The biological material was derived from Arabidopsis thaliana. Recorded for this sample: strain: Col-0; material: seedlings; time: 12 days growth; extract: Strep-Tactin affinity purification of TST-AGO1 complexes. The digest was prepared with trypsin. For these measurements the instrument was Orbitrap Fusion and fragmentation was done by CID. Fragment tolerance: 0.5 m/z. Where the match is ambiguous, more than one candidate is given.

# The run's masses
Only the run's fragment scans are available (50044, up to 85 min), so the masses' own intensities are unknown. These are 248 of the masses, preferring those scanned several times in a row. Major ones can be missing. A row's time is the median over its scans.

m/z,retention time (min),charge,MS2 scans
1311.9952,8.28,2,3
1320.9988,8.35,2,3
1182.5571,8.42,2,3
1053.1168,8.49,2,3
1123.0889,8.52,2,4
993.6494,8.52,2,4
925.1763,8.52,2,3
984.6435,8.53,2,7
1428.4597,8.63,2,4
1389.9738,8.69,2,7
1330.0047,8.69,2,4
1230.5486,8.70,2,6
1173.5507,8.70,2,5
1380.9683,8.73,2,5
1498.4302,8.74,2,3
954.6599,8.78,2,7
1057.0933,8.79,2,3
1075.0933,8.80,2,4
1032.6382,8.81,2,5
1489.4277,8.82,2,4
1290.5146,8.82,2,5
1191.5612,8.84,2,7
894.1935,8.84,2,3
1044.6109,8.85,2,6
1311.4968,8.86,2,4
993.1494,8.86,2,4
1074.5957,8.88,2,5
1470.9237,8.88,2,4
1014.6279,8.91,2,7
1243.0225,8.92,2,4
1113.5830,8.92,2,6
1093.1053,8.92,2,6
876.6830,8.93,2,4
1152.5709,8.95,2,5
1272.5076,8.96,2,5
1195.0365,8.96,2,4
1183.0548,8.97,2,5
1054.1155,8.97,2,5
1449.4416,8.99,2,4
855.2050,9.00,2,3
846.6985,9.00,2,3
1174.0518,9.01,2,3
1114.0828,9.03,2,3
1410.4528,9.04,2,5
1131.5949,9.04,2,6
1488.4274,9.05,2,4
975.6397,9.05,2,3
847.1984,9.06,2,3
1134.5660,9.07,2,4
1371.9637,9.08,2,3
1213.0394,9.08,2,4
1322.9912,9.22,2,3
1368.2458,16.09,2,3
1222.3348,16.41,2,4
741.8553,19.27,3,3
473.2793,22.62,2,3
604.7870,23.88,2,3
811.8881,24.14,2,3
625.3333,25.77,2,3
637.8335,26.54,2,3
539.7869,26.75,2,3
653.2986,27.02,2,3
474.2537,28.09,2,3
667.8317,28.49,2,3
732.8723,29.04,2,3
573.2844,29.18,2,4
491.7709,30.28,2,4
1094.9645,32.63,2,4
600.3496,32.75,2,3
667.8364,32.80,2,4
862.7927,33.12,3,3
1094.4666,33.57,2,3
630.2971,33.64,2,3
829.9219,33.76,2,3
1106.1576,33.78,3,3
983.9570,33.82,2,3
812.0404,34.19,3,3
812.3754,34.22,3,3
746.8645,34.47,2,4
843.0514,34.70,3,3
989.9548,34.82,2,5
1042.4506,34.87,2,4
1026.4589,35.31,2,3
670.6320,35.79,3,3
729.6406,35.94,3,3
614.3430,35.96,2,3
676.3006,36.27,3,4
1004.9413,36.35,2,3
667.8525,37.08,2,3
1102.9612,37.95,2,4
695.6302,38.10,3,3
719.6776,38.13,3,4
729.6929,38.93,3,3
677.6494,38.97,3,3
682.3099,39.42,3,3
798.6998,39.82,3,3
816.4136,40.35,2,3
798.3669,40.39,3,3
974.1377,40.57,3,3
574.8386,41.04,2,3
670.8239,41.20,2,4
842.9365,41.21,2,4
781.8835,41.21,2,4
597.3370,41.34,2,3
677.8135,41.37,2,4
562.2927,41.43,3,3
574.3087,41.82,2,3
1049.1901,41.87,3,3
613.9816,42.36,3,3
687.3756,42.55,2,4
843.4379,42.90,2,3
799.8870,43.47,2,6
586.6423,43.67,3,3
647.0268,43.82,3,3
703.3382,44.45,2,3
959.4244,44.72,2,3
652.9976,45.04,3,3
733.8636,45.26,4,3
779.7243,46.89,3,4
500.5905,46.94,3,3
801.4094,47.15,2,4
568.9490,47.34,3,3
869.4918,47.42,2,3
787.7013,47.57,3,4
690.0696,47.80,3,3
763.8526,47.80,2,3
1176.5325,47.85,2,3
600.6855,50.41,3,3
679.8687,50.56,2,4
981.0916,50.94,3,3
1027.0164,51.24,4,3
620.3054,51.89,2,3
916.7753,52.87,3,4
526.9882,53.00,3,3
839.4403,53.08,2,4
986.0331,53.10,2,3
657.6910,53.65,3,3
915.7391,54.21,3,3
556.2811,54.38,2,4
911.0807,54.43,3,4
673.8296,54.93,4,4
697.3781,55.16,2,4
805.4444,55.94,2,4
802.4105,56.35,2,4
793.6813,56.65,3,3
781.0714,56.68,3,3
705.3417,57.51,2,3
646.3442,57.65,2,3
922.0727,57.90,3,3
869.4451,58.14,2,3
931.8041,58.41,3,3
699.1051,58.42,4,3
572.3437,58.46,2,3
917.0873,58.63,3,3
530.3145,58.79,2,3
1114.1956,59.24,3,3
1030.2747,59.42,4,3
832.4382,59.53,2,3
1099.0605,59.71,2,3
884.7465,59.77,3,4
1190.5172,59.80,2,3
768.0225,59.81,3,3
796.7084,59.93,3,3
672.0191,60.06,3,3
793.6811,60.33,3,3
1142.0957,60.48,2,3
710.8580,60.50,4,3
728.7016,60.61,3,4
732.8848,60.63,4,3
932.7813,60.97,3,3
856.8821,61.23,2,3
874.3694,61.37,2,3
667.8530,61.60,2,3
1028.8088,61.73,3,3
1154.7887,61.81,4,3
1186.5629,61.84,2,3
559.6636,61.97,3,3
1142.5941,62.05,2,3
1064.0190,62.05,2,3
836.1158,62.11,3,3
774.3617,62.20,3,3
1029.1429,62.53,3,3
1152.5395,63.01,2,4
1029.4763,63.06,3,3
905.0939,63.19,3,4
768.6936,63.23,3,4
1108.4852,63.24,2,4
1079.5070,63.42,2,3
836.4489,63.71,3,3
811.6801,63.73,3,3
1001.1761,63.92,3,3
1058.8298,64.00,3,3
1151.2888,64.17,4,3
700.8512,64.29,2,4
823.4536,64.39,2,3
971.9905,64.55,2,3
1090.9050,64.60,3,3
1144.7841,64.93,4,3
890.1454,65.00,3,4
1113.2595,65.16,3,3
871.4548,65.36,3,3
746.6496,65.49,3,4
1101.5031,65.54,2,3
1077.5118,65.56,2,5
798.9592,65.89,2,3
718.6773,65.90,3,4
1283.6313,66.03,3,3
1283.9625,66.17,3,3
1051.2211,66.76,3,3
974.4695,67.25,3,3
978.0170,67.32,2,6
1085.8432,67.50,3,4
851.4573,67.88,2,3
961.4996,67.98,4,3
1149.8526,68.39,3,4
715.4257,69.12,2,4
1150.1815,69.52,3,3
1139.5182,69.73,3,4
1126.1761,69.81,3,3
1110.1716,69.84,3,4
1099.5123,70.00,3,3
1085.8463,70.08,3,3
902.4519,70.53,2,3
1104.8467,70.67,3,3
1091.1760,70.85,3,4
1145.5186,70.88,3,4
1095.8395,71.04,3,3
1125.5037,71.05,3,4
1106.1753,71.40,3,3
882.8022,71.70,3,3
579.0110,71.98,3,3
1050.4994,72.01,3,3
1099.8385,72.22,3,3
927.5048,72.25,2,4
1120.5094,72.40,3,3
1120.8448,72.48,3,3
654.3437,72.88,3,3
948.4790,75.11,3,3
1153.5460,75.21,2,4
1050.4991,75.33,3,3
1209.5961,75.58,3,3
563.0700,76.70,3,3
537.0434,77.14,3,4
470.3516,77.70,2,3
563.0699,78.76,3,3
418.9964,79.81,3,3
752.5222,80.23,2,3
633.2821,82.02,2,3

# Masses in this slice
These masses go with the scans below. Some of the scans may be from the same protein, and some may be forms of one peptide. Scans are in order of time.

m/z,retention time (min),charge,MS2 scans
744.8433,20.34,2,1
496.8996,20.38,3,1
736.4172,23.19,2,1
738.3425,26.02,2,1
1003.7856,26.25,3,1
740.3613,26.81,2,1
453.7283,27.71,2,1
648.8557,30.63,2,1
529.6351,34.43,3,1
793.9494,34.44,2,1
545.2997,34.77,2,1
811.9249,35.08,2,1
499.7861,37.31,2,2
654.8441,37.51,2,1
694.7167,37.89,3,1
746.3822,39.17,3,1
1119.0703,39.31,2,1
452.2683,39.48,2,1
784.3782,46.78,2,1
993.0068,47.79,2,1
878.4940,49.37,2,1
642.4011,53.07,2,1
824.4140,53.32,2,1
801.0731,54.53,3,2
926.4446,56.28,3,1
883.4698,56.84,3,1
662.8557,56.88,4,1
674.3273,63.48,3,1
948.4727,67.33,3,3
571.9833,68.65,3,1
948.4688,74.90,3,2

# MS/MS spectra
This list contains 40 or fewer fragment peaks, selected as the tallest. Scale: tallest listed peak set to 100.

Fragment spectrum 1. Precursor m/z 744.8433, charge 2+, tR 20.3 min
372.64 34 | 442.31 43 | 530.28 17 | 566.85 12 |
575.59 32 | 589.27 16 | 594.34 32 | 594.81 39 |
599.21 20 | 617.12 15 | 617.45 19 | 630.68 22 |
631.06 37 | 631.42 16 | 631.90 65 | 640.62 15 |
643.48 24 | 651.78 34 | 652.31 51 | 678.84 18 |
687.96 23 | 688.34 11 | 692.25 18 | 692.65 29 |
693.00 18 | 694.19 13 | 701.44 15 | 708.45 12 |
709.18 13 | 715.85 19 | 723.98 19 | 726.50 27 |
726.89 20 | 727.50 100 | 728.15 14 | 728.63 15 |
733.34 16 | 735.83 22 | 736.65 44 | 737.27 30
Explained peaks: 530.28 = y5, 594.34 = y11++, 651.78 = y12++ +D, 631.06 = b6, 728.15 = b7-H2O, 735.83 = prec-H2O++, 736.65 = prec-NH3++
Assignment: ADDNSQDGRGGLQR [90%]
Source protein: Clathrin interactor EPSIN 2 (EPSIN2, Q67YI9)

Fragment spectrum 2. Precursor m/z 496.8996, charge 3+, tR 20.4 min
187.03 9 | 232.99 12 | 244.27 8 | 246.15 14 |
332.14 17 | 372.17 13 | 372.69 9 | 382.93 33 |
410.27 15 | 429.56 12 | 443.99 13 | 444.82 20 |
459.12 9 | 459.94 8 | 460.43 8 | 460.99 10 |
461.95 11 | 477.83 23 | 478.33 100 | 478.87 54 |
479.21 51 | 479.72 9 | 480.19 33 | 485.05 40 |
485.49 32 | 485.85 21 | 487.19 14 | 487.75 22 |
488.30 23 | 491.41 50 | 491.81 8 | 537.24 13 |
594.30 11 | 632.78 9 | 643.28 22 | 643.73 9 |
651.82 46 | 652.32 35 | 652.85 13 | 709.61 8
Explained peaks: 372.17 = y7++, 651.82 = y12++, 709.61 = y13++ +D, 187.03 = b2 +AD, 537.24 = b11++ or y10++
Assignment: ADDNSQDGRGGLQR [99%]
Source protein: Clathrin interactor EPSIN 2 (EPSIN2, Q67YI9)

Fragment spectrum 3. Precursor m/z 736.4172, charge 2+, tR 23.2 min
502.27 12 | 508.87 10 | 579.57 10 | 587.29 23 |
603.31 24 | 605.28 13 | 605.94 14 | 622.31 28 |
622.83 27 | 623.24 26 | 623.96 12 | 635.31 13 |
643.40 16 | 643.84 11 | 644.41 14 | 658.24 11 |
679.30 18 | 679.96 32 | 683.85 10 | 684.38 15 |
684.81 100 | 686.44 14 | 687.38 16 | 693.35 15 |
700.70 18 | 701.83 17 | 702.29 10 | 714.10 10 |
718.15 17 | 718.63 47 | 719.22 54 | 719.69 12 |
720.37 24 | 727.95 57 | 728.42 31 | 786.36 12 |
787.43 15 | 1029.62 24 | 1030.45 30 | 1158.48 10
Explained peaks: 786.36 = y7, 1029.62 = y9 +NE, 579.57 = y10++ +K, 643.40 = y11++ +K, 686.44 = b6
Assignment: VSKKNEEGVIVNR [90%]
Source protein: Ferredoxin--NADP reductase, leaf isozyme 2, chloroplastic (LFNR2, Q8W493)

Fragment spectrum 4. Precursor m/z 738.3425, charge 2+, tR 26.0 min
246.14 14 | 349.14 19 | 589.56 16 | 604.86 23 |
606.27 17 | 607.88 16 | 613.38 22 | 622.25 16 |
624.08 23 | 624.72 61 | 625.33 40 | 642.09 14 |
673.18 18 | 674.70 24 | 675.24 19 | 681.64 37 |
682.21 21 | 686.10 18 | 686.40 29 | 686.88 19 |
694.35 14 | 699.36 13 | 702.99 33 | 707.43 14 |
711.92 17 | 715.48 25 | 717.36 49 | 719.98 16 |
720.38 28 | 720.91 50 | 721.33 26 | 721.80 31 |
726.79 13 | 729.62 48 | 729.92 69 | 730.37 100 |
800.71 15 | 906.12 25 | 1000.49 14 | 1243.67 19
Explained peaks: no assignments
Assignment: unidentified

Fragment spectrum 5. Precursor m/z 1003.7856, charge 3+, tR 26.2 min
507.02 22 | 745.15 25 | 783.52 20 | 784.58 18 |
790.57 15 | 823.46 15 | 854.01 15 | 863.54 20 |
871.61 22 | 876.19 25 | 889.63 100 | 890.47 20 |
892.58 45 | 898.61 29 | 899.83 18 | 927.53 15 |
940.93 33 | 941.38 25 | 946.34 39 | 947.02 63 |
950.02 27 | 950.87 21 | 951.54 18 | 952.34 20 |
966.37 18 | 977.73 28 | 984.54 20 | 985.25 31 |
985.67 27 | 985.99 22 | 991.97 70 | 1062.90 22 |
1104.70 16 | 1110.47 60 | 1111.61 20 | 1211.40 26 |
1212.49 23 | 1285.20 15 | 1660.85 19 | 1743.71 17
Explained peaks: 783.52 = y6, 1110.47 = y9 +PET, 1211.40 = y10 +T, 889.63 = y15++, 947.02 = y16++ +D, 1660.85 = b16, 950.02 = b18++ +HT, 1062.90 = b20++ +PE, 940.93 = b18-H2O++, 1104.70 = b21-H2O++, 1111.61 = y9 isotope, 1212.49 = y10 isotope
Assignment: ENSRPSTASVSDVSENHTPETNNEHNR picked at isotope +1 [90%]
Source protein: E3 ubiquitin-protein ligase RHF2A (RHF2A, Q9ZT42)

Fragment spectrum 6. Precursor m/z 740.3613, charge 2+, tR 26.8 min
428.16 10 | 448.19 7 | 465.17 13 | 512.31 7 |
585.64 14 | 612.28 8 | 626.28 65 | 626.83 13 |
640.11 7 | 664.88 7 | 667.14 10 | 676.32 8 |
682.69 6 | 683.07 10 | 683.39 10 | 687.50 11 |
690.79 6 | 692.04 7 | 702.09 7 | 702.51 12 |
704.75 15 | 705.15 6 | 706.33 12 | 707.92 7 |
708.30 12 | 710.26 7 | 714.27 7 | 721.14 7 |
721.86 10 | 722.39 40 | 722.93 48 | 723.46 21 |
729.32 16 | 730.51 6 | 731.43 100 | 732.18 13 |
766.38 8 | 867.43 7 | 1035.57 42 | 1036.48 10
Explained peaks: 465.17 = y4, 766.38 = y7 +STI, 867.43 = y8 +T, 1035.57 = y10 +PA, 626.28 = y12++ +NT, 676.32 = y13++ +T, 714.27 = b7, 448.19 = y4-NH3, 428.16 = b4-NH3, 731.43 = prec-H2O++, 1036.48 = y10 isotope
Assignment: QTNTPATSTINM(ox)GK [90%]
Source protein: Clathrin interactor EPSIN 2 (EPSIN2, Q67YI9)

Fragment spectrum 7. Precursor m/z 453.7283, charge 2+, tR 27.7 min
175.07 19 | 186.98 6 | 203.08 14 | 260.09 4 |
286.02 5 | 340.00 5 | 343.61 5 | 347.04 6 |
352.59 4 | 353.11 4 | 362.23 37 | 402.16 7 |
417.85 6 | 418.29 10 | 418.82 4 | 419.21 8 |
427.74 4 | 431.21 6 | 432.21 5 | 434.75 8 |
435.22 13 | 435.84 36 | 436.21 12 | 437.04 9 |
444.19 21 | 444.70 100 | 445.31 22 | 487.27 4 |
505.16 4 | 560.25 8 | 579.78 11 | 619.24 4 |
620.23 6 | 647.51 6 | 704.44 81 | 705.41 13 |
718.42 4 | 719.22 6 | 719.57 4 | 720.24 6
Explained peaks: 402.16 = y4, 560.25 = y6 +GT, 704.44 = y8 +GS, 418.29 = y9++ +M, 203.08 = b2 +AM, 260.09 = b3 +G, 347.04 = b4 +S, 505.16 = b6 +GT, 175.07 = y1 or a2, 444.70 = prec-H2O++, 705.41 = y8 isotope
Assignment: AMGSGTGLGR [99%]
Source protein: Clathrin interactor EPSIN 2 (EPSIN2, Q67YI9) (or a close relative)

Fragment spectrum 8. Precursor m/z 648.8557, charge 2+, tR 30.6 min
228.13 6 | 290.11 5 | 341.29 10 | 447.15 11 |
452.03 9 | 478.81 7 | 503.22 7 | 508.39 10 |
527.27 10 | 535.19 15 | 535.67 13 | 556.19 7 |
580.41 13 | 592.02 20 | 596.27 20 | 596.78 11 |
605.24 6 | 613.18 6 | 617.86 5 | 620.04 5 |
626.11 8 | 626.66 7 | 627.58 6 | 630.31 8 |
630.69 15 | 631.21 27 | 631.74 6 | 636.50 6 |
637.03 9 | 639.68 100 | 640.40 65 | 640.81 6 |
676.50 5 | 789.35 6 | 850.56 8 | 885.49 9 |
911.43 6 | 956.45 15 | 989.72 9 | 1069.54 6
Explained peaks: 447.15 = y4, 676.50 = y6 +ND, 789.35 = y7 +L, 452.03 = y8++ +I, 989.72 = y9 +S, 580.41 = y11++ +GL, 508.39 = b5, 850.56 = b8 +LND, 885.49 = y8-NH3, 290.11 = b3-H2O, 639.68 = prec-H2O++
Assignment: HGLSILNDSGKR [90%]; else NLIASTAVSHQR [5%]
Different peptides fit this precursor.
Source protein: ER membrane protein complex subunit 2 (AT9943_LOCUS10125, A0A7G2EFN1)

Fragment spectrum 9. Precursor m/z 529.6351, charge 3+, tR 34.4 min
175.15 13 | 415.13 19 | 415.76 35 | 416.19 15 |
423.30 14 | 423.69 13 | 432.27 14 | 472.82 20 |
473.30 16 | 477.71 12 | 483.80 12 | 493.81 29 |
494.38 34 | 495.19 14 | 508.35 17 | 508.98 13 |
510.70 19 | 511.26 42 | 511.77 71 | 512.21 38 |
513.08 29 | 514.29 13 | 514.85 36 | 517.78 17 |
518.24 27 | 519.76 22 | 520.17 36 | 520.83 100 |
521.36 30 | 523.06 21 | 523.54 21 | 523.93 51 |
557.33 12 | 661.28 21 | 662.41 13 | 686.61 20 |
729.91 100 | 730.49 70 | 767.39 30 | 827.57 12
Explained peaks: 175.15 = y1 +R, 432.27 = y3 +KE, 661.28 = y5 +ND, 472.82 = y8++ +ALV, 686.61 = y12++, 729.91 = y13++ +S, 827.57 = b8, 520.83 = b10++ +VN, 511.77 = b10-H2O++, 523.93 = prec-H2O+++
Assignment: KSQSLVALVNDKER [99%]
Source protein: Clathrin interactor EPSIN 2 (EPSIN2, Q67YI9)

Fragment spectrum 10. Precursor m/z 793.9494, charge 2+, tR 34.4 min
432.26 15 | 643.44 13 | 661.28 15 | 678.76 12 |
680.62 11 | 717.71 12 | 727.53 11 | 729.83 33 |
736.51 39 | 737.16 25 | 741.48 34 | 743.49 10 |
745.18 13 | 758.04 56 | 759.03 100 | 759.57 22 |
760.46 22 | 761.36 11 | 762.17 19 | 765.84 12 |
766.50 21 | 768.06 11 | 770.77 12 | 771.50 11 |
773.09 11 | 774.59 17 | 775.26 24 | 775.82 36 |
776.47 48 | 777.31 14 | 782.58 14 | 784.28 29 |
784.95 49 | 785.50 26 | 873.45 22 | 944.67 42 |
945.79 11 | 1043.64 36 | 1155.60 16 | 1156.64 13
The same neutral mass as scan 9, in a different charge state and at about the same time. Shared peaks include scan 9's y3, y5 and y13++.
Explained peaks: 432.26 = y3 +KER, 661.28 = y5 +ND, 760.46 = y6 +V, 873.45 = y7 +L, 944.67 = y8 +A, 1043.64 = y9 +V, 1156.64 = y10 +L, 729.83 = y13++ +SQS, 643.44 = b6, 1155.60 = b11, 784.95 = prec-H2O++, 761.36 = y6 isotope, 945.79 = y8 isotope
Assignment: KSQSLVALVNDKER [99%]
Source protein: Clathrin interactor EPSIN 2 (EPSIN2, Q67YI9)

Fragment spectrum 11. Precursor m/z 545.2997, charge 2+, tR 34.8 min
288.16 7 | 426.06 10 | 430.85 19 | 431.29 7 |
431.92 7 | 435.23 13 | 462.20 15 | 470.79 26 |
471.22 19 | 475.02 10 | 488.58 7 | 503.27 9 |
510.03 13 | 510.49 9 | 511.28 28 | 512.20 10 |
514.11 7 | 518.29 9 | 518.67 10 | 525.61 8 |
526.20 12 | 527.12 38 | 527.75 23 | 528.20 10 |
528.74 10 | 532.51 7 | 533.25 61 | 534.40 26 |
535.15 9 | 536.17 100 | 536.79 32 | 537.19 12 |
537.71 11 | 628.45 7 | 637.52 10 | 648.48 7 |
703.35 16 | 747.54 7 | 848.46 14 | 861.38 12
Explained peaks: 462.20 = y4, 533.25 = y5 +A, 703.35 = y7 +GI, 861.38 = y9 +SA, 431.29 = y9++, 426.06 = b5-H2O, 288.16 = a3, 536.17 = prec-H2O++, 534.40 = y5 isotope
Assignment: EVSAGIATVSR [90%]
Source protein: E3 ubiquitin-protein ligase RHF2A (RHF2A, Q9ZT42)

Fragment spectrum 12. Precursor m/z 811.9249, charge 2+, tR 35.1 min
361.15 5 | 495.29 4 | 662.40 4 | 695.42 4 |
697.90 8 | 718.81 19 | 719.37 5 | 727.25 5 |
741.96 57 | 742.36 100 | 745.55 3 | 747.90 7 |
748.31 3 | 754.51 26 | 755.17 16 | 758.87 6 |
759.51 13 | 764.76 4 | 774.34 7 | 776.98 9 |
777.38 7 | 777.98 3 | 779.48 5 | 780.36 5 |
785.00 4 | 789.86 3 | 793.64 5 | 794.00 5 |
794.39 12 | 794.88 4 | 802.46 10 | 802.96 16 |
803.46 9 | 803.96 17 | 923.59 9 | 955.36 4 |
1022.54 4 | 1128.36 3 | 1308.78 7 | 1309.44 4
Explained peaks: 495.29 = y4, 695.42 = y6 +SI, 923.59 = y8 +DL, 1022.54 = y9 +V, 1308.78 = y12 +GND, 718.81 = y13++ +K, 754.51 = y14++ +A, 1128.36 = b11, 802.96 = prec-H2O++
Assignment: DAKGNDVDLSIYKGK [99%]
Source protein: Probable phospholipid hydroperoxide glutathione peroxidase 6, mitochondrial (GPX6, O48646)

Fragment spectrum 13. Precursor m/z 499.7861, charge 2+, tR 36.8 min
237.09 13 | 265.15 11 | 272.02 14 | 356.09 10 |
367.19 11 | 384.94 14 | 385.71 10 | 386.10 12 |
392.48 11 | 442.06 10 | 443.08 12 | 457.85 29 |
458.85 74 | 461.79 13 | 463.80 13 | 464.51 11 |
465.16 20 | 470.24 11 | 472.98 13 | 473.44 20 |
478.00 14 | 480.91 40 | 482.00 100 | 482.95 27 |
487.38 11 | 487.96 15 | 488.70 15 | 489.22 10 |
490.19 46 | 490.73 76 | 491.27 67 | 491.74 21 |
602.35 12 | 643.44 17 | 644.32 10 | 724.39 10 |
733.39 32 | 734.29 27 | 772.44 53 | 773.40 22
Explained peaks: 272.02 = y2 +PR, 442.06 = y4 +GI, 265.15 = y5++ +S, 643.44 = y7 +GG, 772.44 = y8 +E, 356.09 = b3 +ILE, 470.24 = b5 +GG, 367.19 = y3-H2O, 490.73 = prec-H2O++, 644.32 = y7 isotope, 773.40 = y8 isotope
Assignment: ILEGGSGIPR [99%]
Source protein: Casein kinase 1-like protein 3 (CKL3, Q93Z18)

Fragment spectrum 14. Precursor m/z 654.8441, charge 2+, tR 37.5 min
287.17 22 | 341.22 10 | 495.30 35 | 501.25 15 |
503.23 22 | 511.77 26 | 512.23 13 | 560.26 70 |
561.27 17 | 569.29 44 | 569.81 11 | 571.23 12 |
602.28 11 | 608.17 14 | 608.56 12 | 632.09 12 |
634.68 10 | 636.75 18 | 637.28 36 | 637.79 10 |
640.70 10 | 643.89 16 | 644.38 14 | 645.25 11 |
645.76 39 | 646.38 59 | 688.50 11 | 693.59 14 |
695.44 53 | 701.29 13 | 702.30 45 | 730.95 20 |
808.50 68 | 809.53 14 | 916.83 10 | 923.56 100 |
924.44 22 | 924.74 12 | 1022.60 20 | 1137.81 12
Compared with scan 12, the neutral mass is about 314.16 Da lighter. Shared peaks include scan 12's y4, y6, y8 and y9.
Explained peaks: 495.30 = y4, 695.44 = y6 +SI, 808.50 = y7 +L, 923.56 = y8 +D, 1022.60 = y9 +V, 511.77 = y9++, 569.29 = y10++ +D, 287.17 = b3 +GND, 501.25 = b5 +VD, 701.29 = b7 +LS, 645.76 = prec-H2O++, 809.53 = y7 isotope, 924.44 = y8 isotope
Assignment: GNDVDLSIYKGK [99%]
Source protein: Probable phospholipid hydroperoxide glutathione peroxidase 6, mitochondrial (GPX6, O48646)

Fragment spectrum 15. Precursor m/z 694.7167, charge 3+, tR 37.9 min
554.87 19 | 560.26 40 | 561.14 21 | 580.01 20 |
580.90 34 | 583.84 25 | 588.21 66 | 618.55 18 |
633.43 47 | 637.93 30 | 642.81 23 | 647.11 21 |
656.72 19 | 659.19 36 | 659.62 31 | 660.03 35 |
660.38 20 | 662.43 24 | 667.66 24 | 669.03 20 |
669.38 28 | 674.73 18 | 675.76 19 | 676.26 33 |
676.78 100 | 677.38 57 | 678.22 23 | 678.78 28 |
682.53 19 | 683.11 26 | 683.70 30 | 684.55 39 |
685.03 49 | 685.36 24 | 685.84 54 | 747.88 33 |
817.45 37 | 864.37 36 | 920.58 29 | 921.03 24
Explained peaks: 588.21 = y6, 817.45 = y8 +QT, 676.78 = y13++, 864.37 = y17++, 920.58 = y18++ +I, 583.84 = b11++, 633.43 = b12++ +V, 747.88 = b14++ +QT
Assignment: NKITSSVHSIVVQTPSGTAR [90%]
Source protein: Pentatricopeptide repeat (PPR) superfamily protein (AXX17_At1g57940, A0A178WJJ1)

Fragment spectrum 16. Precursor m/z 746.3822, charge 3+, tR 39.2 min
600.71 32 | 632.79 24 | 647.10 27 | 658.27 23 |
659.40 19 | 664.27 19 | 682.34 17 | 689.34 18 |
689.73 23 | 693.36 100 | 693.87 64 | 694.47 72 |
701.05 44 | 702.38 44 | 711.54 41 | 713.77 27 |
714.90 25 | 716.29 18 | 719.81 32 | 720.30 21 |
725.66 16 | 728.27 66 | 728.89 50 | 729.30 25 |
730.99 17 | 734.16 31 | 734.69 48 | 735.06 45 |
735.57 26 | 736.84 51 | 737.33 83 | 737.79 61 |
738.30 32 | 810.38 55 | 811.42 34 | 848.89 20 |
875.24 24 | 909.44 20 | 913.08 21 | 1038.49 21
Explained peaks: 810.38 = y7, 909.44 = y8 +V, 1038.49 = y9 +E, 734.69 = y13++, 848.89 = y15++ +DL, 600.71 = b12++, 811.42 = y7 isotope
Assignment: VGSAVKDLKEGDEVYANVSEK [90%]
Source protein: NADPH-dependent alkenal/one oxidoreductase, chloroplastic (AOR, Q9ZUC1)

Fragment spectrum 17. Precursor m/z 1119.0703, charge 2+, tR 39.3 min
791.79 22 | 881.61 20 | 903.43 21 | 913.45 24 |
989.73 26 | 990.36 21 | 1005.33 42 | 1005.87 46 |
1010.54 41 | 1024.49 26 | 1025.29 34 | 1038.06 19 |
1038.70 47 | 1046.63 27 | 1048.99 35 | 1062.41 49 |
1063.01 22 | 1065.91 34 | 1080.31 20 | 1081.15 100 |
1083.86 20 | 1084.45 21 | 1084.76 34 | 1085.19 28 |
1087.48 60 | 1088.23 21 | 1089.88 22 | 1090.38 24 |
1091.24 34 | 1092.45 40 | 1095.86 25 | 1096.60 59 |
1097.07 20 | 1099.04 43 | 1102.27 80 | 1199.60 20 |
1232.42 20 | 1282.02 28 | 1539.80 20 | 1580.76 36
Explained peaks: 1038.70 = y9, 1580.76 = y14, 1084.76 = b11, 1199.60 = b12 +D, 881.61 = b9-NH3
Assignment: VGSAVKDLKEGDEVYANVSEK [55%]; else other [45%]
Source protein: NADPH-dependent alkenal/one oxidoreductase, chloroplastic (AOR, Q9ZUC1), if the peptide is right

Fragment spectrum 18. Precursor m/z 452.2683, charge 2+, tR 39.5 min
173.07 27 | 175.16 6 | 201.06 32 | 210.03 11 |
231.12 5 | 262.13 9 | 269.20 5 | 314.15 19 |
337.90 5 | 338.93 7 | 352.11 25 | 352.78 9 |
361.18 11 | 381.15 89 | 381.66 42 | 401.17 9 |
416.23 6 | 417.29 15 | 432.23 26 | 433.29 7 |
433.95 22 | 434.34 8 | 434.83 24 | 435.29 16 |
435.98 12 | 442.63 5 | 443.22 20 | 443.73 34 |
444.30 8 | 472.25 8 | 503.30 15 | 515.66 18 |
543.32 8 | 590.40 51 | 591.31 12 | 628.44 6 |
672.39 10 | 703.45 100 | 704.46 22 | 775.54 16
Explained peaks: 175.16 = y1 +R, 262.13 = y2 +S, 361.18 = y3 +V, 432.23 = y4 +A, 503.30 = y5 +A, 590.40 = y6 +S, 703.45 = y7 +I, 352.11 = y7++, 201.06 = b2 +SI, 314.15 = b3 +I, 401.17 = b4 +S, 472.25 = b5 +A, 543.32 = b6 +A, 173.07 = a2, 443.73 = prec-H2O++, 433.29 = y4 isotope, 591.31 = y6 isotope, 704.46 = y7 isotope
Assignment: SIISAAVSR [99%]
Source protein: Pentatricopeptide repeat (PPR) superfamily protein (AXX17_At1g57940, A0A178WJJ1)

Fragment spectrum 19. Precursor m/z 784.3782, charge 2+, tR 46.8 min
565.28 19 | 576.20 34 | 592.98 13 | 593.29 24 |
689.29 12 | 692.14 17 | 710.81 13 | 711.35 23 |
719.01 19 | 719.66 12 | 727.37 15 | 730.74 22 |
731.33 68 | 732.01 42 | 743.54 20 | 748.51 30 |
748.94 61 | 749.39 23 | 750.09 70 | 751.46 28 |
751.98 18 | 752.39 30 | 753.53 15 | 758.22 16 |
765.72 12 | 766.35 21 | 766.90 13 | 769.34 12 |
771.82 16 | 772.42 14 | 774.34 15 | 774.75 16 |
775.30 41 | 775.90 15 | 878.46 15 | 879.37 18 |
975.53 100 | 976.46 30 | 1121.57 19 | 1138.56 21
Explained peaks: 878.46 = y8, 975.53 = y9 +P, 1138.56 = y10 +Y, 748.94 = y13++ +PNF, 593.29 = b5, 1121.57 = y10-NH3, 576.20 = b5-NH3, 565.28 = a5, 775.30 = prec-H2O++, 976.46 = y9 isotope
Assignment: APNFYPGEPM(ox)SLTK [90%]
Source protein: Pentatricopeptide repeat (PPR) superfamily protein (AXX17_At1g57940, A0A178WJJ1)

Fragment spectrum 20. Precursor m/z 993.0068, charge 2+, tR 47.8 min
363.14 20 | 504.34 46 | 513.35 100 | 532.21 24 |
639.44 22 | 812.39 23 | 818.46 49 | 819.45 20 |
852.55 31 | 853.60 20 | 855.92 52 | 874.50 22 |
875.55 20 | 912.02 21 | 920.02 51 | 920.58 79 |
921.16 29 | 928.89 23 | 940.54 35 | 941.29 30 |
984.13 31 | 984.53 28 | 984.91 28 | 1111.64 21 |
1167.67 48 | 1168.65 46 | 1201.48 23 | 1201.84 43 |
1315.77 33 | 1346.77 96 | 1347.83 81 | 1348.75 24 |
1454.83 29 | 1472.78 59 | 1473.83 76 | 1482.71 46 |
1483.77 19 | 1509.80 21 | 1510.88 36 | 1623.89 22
Explained peaks: 532.21 = y5, 874.50 = y8 +KVD, 1346.77 = y12, 1509.80 = y13 +Y, 855.92 = y15++ +AE, 639.44 = b5, 1111.64 = b9, 984.13 = prec-H2O++, 1347.83 = y12 isotope
Assignment: FKAEYPIFDKVDVNGDK [90%]
Source protein: Probable phospholipid hydroperoxide glutathione peroxidase 6, mitochondrial (GPX6, O48646)

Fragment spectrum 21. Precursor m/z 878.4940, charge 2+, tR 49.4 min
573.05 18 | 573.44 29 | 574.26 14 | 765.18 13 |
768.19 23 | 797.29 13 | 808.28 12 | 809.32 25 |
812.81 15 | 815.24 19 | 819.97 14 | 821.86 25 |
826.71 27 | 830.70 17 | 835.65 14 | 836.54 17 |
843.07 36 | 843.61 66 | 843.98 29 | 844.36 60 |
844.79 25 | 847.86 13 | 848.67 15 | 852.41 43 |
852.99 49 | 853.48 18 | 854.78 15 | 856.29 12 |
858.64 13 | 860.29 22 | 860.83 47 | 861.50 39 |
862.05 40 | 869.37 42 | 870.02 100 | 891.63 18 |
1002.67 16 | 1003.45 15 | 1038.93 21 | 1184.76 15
Explained peaks: 573.44 = y5, 844.36 = y8 +AVT, 1002.67 = y10 +TG, 869.37 = prec-H2O++, 574.26 = y5 isotope
Assignment: EGGKVVALTGAVTPPGFR [60%]; else other [40%]
Source protein: NADPH-dependent alkenal/one oxidoreductase, chloroplastic (AOR, Q9ZUC1), if the peptide is right

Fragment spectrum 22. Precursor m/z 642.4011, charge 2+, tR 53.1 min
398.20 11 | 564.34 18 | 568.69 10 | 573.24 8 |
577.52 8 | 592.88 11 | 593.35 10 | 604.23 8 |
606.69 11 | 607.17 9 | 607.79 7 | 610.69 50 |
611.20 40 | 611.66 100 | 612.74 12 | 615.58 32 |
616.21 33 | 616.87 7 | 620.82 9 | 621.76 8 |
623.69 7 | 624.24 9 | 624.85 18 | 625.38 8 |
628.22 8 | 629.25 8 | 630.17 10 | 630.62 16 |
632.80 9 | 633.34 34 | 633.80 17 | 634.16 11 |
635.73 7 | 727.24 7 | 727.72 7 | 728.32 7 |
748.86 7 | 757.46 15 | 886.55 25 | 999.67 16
Explained peaks: 573.24 = y5, 757.46 = y7 +AL, 886.55 = y8 +E, 999.67 = y9 +L, 564.34 = y10++ +K, 592.88 = y11++ +G, 398.20 = b4, 633.34 = prec-H2O++
Assignment: VGKLEALLLEAK [99%]
Source protein: ER membrane protein complex subunit 2 (AT9943_LOCUS10125, A0A7G2EFN1)

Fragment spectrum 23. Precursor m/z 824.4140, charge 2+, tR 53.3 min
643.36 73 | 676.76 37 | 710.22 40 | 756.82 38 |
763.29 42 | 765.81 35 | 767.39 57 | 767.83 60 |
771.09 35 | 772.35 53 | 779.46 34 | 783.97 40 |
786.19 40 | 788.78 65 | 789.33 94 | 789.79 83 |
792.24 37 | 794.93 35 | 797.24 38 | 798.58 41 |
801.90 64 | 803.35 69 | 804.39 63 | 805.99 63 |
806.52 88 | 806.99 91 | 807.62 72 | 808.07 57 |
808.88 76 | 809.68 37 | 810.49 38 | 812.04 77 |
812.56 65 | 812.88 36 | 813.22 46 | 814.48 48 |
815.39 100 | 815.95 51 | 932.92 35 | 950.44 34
Explained peaks: 643.36 = y5, 815.39 = prec-H2O++
Assignment: (ac)-SVQEYLDKHMLSR [90%]
Source protein: Cytosolic enolase 3 (ENO3, Q9ZW34)

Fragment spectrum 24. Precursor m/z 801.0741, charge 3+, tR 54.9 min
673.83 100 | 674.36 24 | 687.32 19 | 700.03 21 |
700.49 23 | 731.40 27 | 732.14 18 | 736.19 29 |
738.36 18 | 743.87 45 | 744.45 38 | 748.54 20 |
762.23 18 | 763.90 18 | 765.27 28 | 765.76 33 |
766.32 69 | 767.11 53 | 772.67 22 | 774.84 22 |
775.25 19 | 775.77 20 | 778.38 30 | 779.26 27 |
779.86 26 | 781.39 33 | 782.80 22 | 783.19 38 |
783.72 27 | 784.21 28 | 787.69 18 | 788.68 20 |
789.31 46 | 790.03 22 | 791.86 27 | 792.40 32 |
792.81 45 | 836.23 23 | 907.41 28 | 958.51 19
Explained peaks: 731.40 = y7
Assignment: NKEDKDMAAPELQSLAATALER [60%]; else other [40%]
Source protein: ER membrane protein complex subunit 2 (AT9943_LOCUS10125, A0A7G2EFN1), if the peptide is right

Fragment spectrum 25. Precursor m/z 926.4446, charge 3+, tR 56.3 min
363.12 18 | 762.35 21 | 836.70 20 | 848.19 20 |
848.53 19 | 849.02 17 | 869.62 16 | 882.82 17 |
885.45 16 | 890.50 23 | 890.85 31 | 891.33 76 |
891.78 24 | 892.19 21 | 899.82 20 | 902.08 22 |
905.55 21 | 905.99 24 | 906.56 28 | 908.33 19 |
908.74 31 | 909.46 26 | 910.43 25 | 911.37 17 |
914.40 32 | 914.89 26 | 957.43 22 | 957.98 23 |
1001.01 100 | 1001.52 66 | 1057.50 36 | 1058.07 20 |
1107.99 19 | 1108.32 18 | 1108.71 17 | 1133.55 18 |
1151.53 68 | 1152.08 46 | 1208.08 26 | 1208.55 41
Explained peaks: 899.82 = y16++, 957.43 = y17++ +D, 1001.01 = y18++ +S, 1057.50 = y19++ +L, 1107.99 = y20++ +T, 1151.53 = y21++ +S, 1208.55 = y22++ +I, 848.53 = y23+++ +Q, 363.12 = b3 +AYQ, 914.89 = b17-H2O++
Assignment: AYQISTLSDFQYIDSGGRDQGSNVR [90%]
Source protein: Clathrin interactor EPSIN 2 (EPSIN2, Q67YI9)

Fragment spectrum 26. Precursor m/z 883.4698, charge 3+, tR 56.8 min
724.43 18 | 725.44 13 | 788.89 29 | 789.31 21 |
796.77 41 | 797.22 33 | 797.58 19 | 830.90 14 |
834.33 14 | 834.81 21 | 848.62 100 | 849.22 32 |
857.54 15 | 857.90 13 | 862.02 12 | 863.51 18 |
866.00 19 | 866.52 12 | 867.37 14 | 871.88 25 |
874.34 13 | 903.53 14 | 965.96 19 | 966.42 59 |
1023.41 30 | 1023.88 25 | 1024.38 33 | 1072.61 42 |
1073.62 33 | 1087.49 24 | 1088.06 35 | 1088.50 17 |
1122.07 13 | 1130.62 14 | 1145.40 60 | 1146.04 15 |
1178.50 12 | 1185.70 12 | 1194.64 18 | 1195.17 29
Explained peaks: 874.34 = y8, 1072.61 = y10 +PT, 830.90 = y15++, 966.42 = y18++ +GNV, 1023.41 = y19++ +D, 1088.06 = y20++ +K, 1145.40 = y21++ +D, 1194.64 = y22++ +V, 797.22 = y22+++, 788.89 = b14++, 1130.62 = b21++, 834.81 = y23+++ or b23+++, 1185.70 = b11-NH3 or y22-H2O++, 1073.62 = y10 isotope
Assignment: FLVDKDGNVVDRFAPTTSPLSIEK [90%]
Source protein: Probable phospholipid hydroperoxide glutathione peroxidase 6, mitochondrial (GPX6, O48646)

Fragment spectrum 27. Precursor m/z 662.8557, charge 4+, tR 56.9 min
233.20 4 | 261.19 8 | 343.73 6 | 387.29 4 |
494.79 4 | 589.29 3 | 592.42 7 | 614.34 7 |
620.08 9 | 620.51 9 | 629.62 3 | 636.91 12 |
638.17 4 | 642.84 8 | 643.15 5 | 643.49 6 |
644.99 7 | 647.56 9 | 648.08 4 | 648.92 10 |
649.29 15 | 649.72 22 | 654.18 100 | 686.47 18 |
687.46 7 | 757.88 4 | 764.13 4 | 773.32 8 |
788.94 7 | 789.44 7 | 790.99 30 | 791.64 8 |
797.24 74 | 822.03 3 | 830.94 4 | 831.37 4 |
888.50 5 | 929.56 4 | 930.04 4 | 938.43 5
Same neutral mass as scan 26, at another charge and at about the same time. Shared peaks include that scan's b14++, y15++ and y22+++.
Explained peaks: 589.29 = y5, 686.47 = y6 +P, 343.73 = y6++, 773.32 = y7 +S, 387.29 = y7++, 830.94 = y15++, 797.24 = y22+++, 261.19 = b2 +FL, 494.79 = b9++, 788.94 = b14++, 938.43 = b17++ +PTT, 636.91 = y12-H2O++, 790.99 = y22-H2O+++, 233.20 = a2, 687.46 = y6 isotope
Assignment: FLVDKDGNVVDRFAPTTSPLSIEK [90%]
Source protein: Probable phospholipid hydroperoxide glutathione peroxidase 6, mitochondrial (GPX6, O48646)

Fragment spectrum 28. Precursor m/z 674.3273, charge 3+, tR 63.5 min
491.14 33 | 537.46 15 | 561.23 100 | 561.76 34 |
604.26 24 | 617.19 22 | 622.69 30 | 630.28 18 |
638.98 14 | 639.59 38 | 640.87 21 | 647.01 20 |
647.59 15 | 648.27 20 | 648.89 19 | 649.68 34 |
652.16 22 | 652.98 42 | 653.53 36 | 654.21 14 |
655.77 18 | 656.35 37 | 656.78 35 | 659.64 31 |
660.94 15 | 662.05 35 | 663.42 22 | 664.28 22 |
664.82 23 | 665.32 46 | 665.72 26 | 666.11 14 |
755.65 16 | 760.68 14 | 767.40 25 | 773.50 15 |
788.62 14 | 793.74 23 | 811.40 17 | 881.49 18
Explained peaks: 491.14 = y5, 604.26 = y6 +I, 767.40 = y7 +Y, 622.69 = y11++, 773.50 = y14++ +STL, 664.28 = b6
Assignment: AYQISTLSDFQYIDSGGR [90%]
Source protein: Clathrin interactor EPSIN 2 (EPSIN2, Q67YI9)

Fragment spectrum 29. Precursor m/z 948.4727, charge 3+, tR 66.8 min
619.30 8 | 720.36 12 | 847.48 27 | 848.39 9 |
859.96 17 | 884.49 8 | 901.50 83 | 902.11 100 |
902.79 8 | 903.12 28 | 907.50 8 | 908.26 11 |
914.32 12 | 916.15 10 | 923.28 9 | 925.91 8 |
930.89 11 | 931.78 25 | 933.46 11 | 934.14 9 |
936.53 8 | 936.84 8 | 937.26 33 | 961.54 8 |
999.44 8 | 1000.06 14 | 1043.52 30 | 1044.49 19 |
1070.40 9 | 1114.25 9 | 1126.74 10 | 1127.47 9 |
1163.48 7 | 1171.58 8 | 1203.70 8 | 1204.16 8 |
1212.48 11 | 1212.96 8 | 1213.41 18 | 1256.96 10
Explained peaks: no assignments
Assignment: unidentified

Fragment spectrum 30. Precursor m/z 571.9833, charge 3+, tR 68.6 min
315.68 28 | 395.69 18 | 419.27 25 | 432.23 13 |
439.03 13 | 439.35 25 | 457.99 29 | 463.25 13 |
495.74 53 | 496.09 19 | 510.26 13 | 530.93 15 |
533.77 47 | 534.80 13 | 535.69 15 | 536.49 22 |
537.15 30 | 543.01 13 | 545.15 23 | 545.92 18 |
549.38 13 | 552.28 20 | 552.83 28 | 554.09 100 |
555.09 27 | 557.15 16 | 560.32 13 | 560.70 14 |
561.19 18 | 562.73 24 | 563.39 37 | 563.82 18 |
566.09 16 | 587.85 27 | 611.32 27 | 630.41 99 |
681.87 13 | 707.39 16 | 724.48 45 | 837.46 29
Explained peaks: 432.23 = y4, 630.41 = y6 +PT, 439.35 = y8++ +SC(cam), 495.74 = y9++ +L, 552.28 = y10++ +L, 587.85 = y11++ +A, 611.32 = b6, 724.48 = b7 +L, 837.46 = b8 +L, 419.27 = b8++, 543.01 = b10++ +SC(cam), 566.09 = prec-H2O+++
Assignment: LNALQALLSC(cam)PTGSIR [99%]
Source protein: Uncharacterized protein AT4g33540 (T16L1.30, O81871)

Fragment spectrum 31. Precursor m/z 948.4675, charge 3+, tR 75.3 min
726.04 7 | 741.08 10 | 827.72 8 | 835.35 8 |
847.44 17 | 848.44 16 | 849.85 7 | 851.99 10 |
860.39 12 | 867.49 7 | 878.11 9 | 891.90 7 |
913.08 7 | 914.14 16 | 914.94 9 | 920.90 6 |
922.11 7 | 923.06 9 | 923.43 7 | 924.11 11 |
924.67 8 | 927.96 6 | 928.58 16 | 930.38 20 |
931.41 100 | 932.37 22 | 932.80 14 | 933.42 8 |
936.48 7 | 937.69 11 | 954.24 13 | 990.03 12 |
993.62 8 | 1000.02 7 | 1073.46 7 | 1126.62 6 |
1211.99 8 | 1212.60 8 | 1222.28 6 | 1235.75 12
Explained peaks: 741.08 = y15++, 849.85 = y17++ +FA, 867.49 = b18++, 1126.62 = b12-H2O
Assignment: GTSKDDGSPVSIFALSGNNAQDGHLAAGR picked at isotope +1 [60%]; else IPLASPAETSADKGEASASEAVPDVTDSK [5%]; else other [35%]
Different peptides fit this precursor.
Source protein: Kinase family with ARM repeat domain-containing protein (CTEXP, F4II29), if the peptide is right

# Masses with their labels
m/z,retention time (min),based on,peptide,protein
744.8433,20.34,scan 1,ADDNSQDGRGGLQR,EPSIN2
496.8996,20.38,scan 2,ADDNSQDGRGGLQR,EPSIN2
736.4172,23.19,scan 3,VSKKNEEGVIVNR,LFNR2
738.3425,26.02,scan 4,unknown,-
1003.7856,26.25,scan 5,ENSRPSTASVSDVSENHTPETNNEHNR picked at isotope +1,RHF2A
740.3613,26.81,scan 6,QTNTPATSTINM(ox)GK,EPSIN2
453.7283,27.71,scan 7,AMGSGTGLGR,EPSIN2 (or a close relative)
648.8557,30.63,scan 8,HGLSILNDSGKR,ER membrane protein complex subunit 2 (A0A7G2EFN1)
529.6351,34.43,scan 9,KSQSLVALVNDKER,EPSIN2
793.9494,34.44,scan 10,KSQSLVALVNDKER,EPSIN2
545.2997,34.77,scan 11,EVSAGIATVSR,RHF2A
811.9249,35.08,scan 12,DAKGNDVDLSIYKGK,GPX6
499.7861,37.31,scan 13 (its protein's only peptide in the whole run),ILEGGSGIPR,CKL3 (rests on one peptide)
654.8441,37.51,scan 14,GNDVDLSIYKGK,GPX6
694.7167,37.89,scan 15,NKITSSVHSIVVQTPSGTAR,Pentatricopeptide repeat (PPR) superfamily protein (A0A178WJJ1)
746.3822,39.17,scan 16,VGSAVKDLKEGDEVYANVSEK,AOR
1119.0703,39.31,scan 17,VGSAVKDLKEGDEVYANVSEK (uncertain),"AOR, if the peptide is right"
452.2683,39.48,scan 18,SIISAAVSR,Pentatricopeptide repeat (PPR) superfamily protein (A0A178WJJ1)
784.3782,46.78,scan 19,APNFYPGEPM(ox)SLTK,Pentatricopeptide repeat (PPR) superfamily protein (A0A178WJJ1)
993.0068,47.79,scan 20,FKAEYPIFDKVDVNGDK,GPX6
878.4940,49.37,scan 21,EGGKVVALTGAVTPPGFR (uncertain),"AOR, if the peptide is right"
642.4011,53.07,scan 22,VGKLEALLLEAK,ER membrane protein complex subunit 2 (A0A7G2EFN1)
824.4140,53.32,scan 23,(ac)-SVQEYLDKHMLSR,ENO3
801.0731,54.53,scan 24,NKEDKDMAAPELQSLAATALER (uncertain),"ER membrane protein complex subunit 2 (A0A7G2EFN1), if the peptide is right"
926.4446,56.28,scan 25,AYQISTLSDFQYIDSGGRDQGSNVR,EPSIN2
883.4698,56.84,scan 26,FLVDKDGNVVDRFAPTTSPLSIEK,GPX6
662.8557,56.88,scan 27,FLVDKDGNVVDRFAPTTSPLSIEK,GPX6
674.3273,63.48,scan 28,AYQISTLSDFQYIDSGGR,EPSIN2
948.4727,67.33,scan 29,unknown,-
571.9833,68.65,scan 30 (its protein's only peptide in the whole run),LNALQALLSC(cam)PTGSIR,T16L1.30 (rests on one peptide)
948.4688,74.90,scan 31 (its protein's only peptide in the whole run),GTSKDDGSPVSIFALSGNNAQDGHLAAGR picked at isotope +1 (uncertain),"CTEXP, if the peptide is right (rests on one peptide)"

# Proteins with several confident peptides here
- Scans 1, 2, 6, 7, 9, 10, 25 and 28: 6 peptides of Clathrin interactor EPSIN 2 (EPSIN2, Q67YI9). These scans cover residues 106-130, 132-145, 266-279 and 759-782 of its 895 residues. 1 of the peptides could also come from a close relative.
- Scans 5 and 11: 2 peptides of E3 ubiquitin-protein ligase RHF2A (RHF2A, Q9ZT42). These scans cover residues 305-315 and 324-350 of its 375 residues.
- Scans 8 and 22: 2 peptides of ER membrane protein complex subunit 2 (AT9943_LOCUS10125, A0A7G2EFN1). These scans cover residues 59-70 and 114-125 of its 317 residues. Scan 24 may belong here too.
- Scans 12, 14, 20, 26 and 27: 4 peptides of Probable phospholipid hydroperoxide glutathione peroxidase 6, mitochondrial (GPX6, O48646). These scans cover residues 80-94, 156-172 and 199-222 of its 232 residues.
- Scans 15, 18 and 19: 3 peptides of Pentatricopeptide repeat (PPR) superfamily protein (AXX17_At1g57940, A0A178WJJ1). These scans cover residues 112-120, 273-292 and 334-347 of its 572 residues.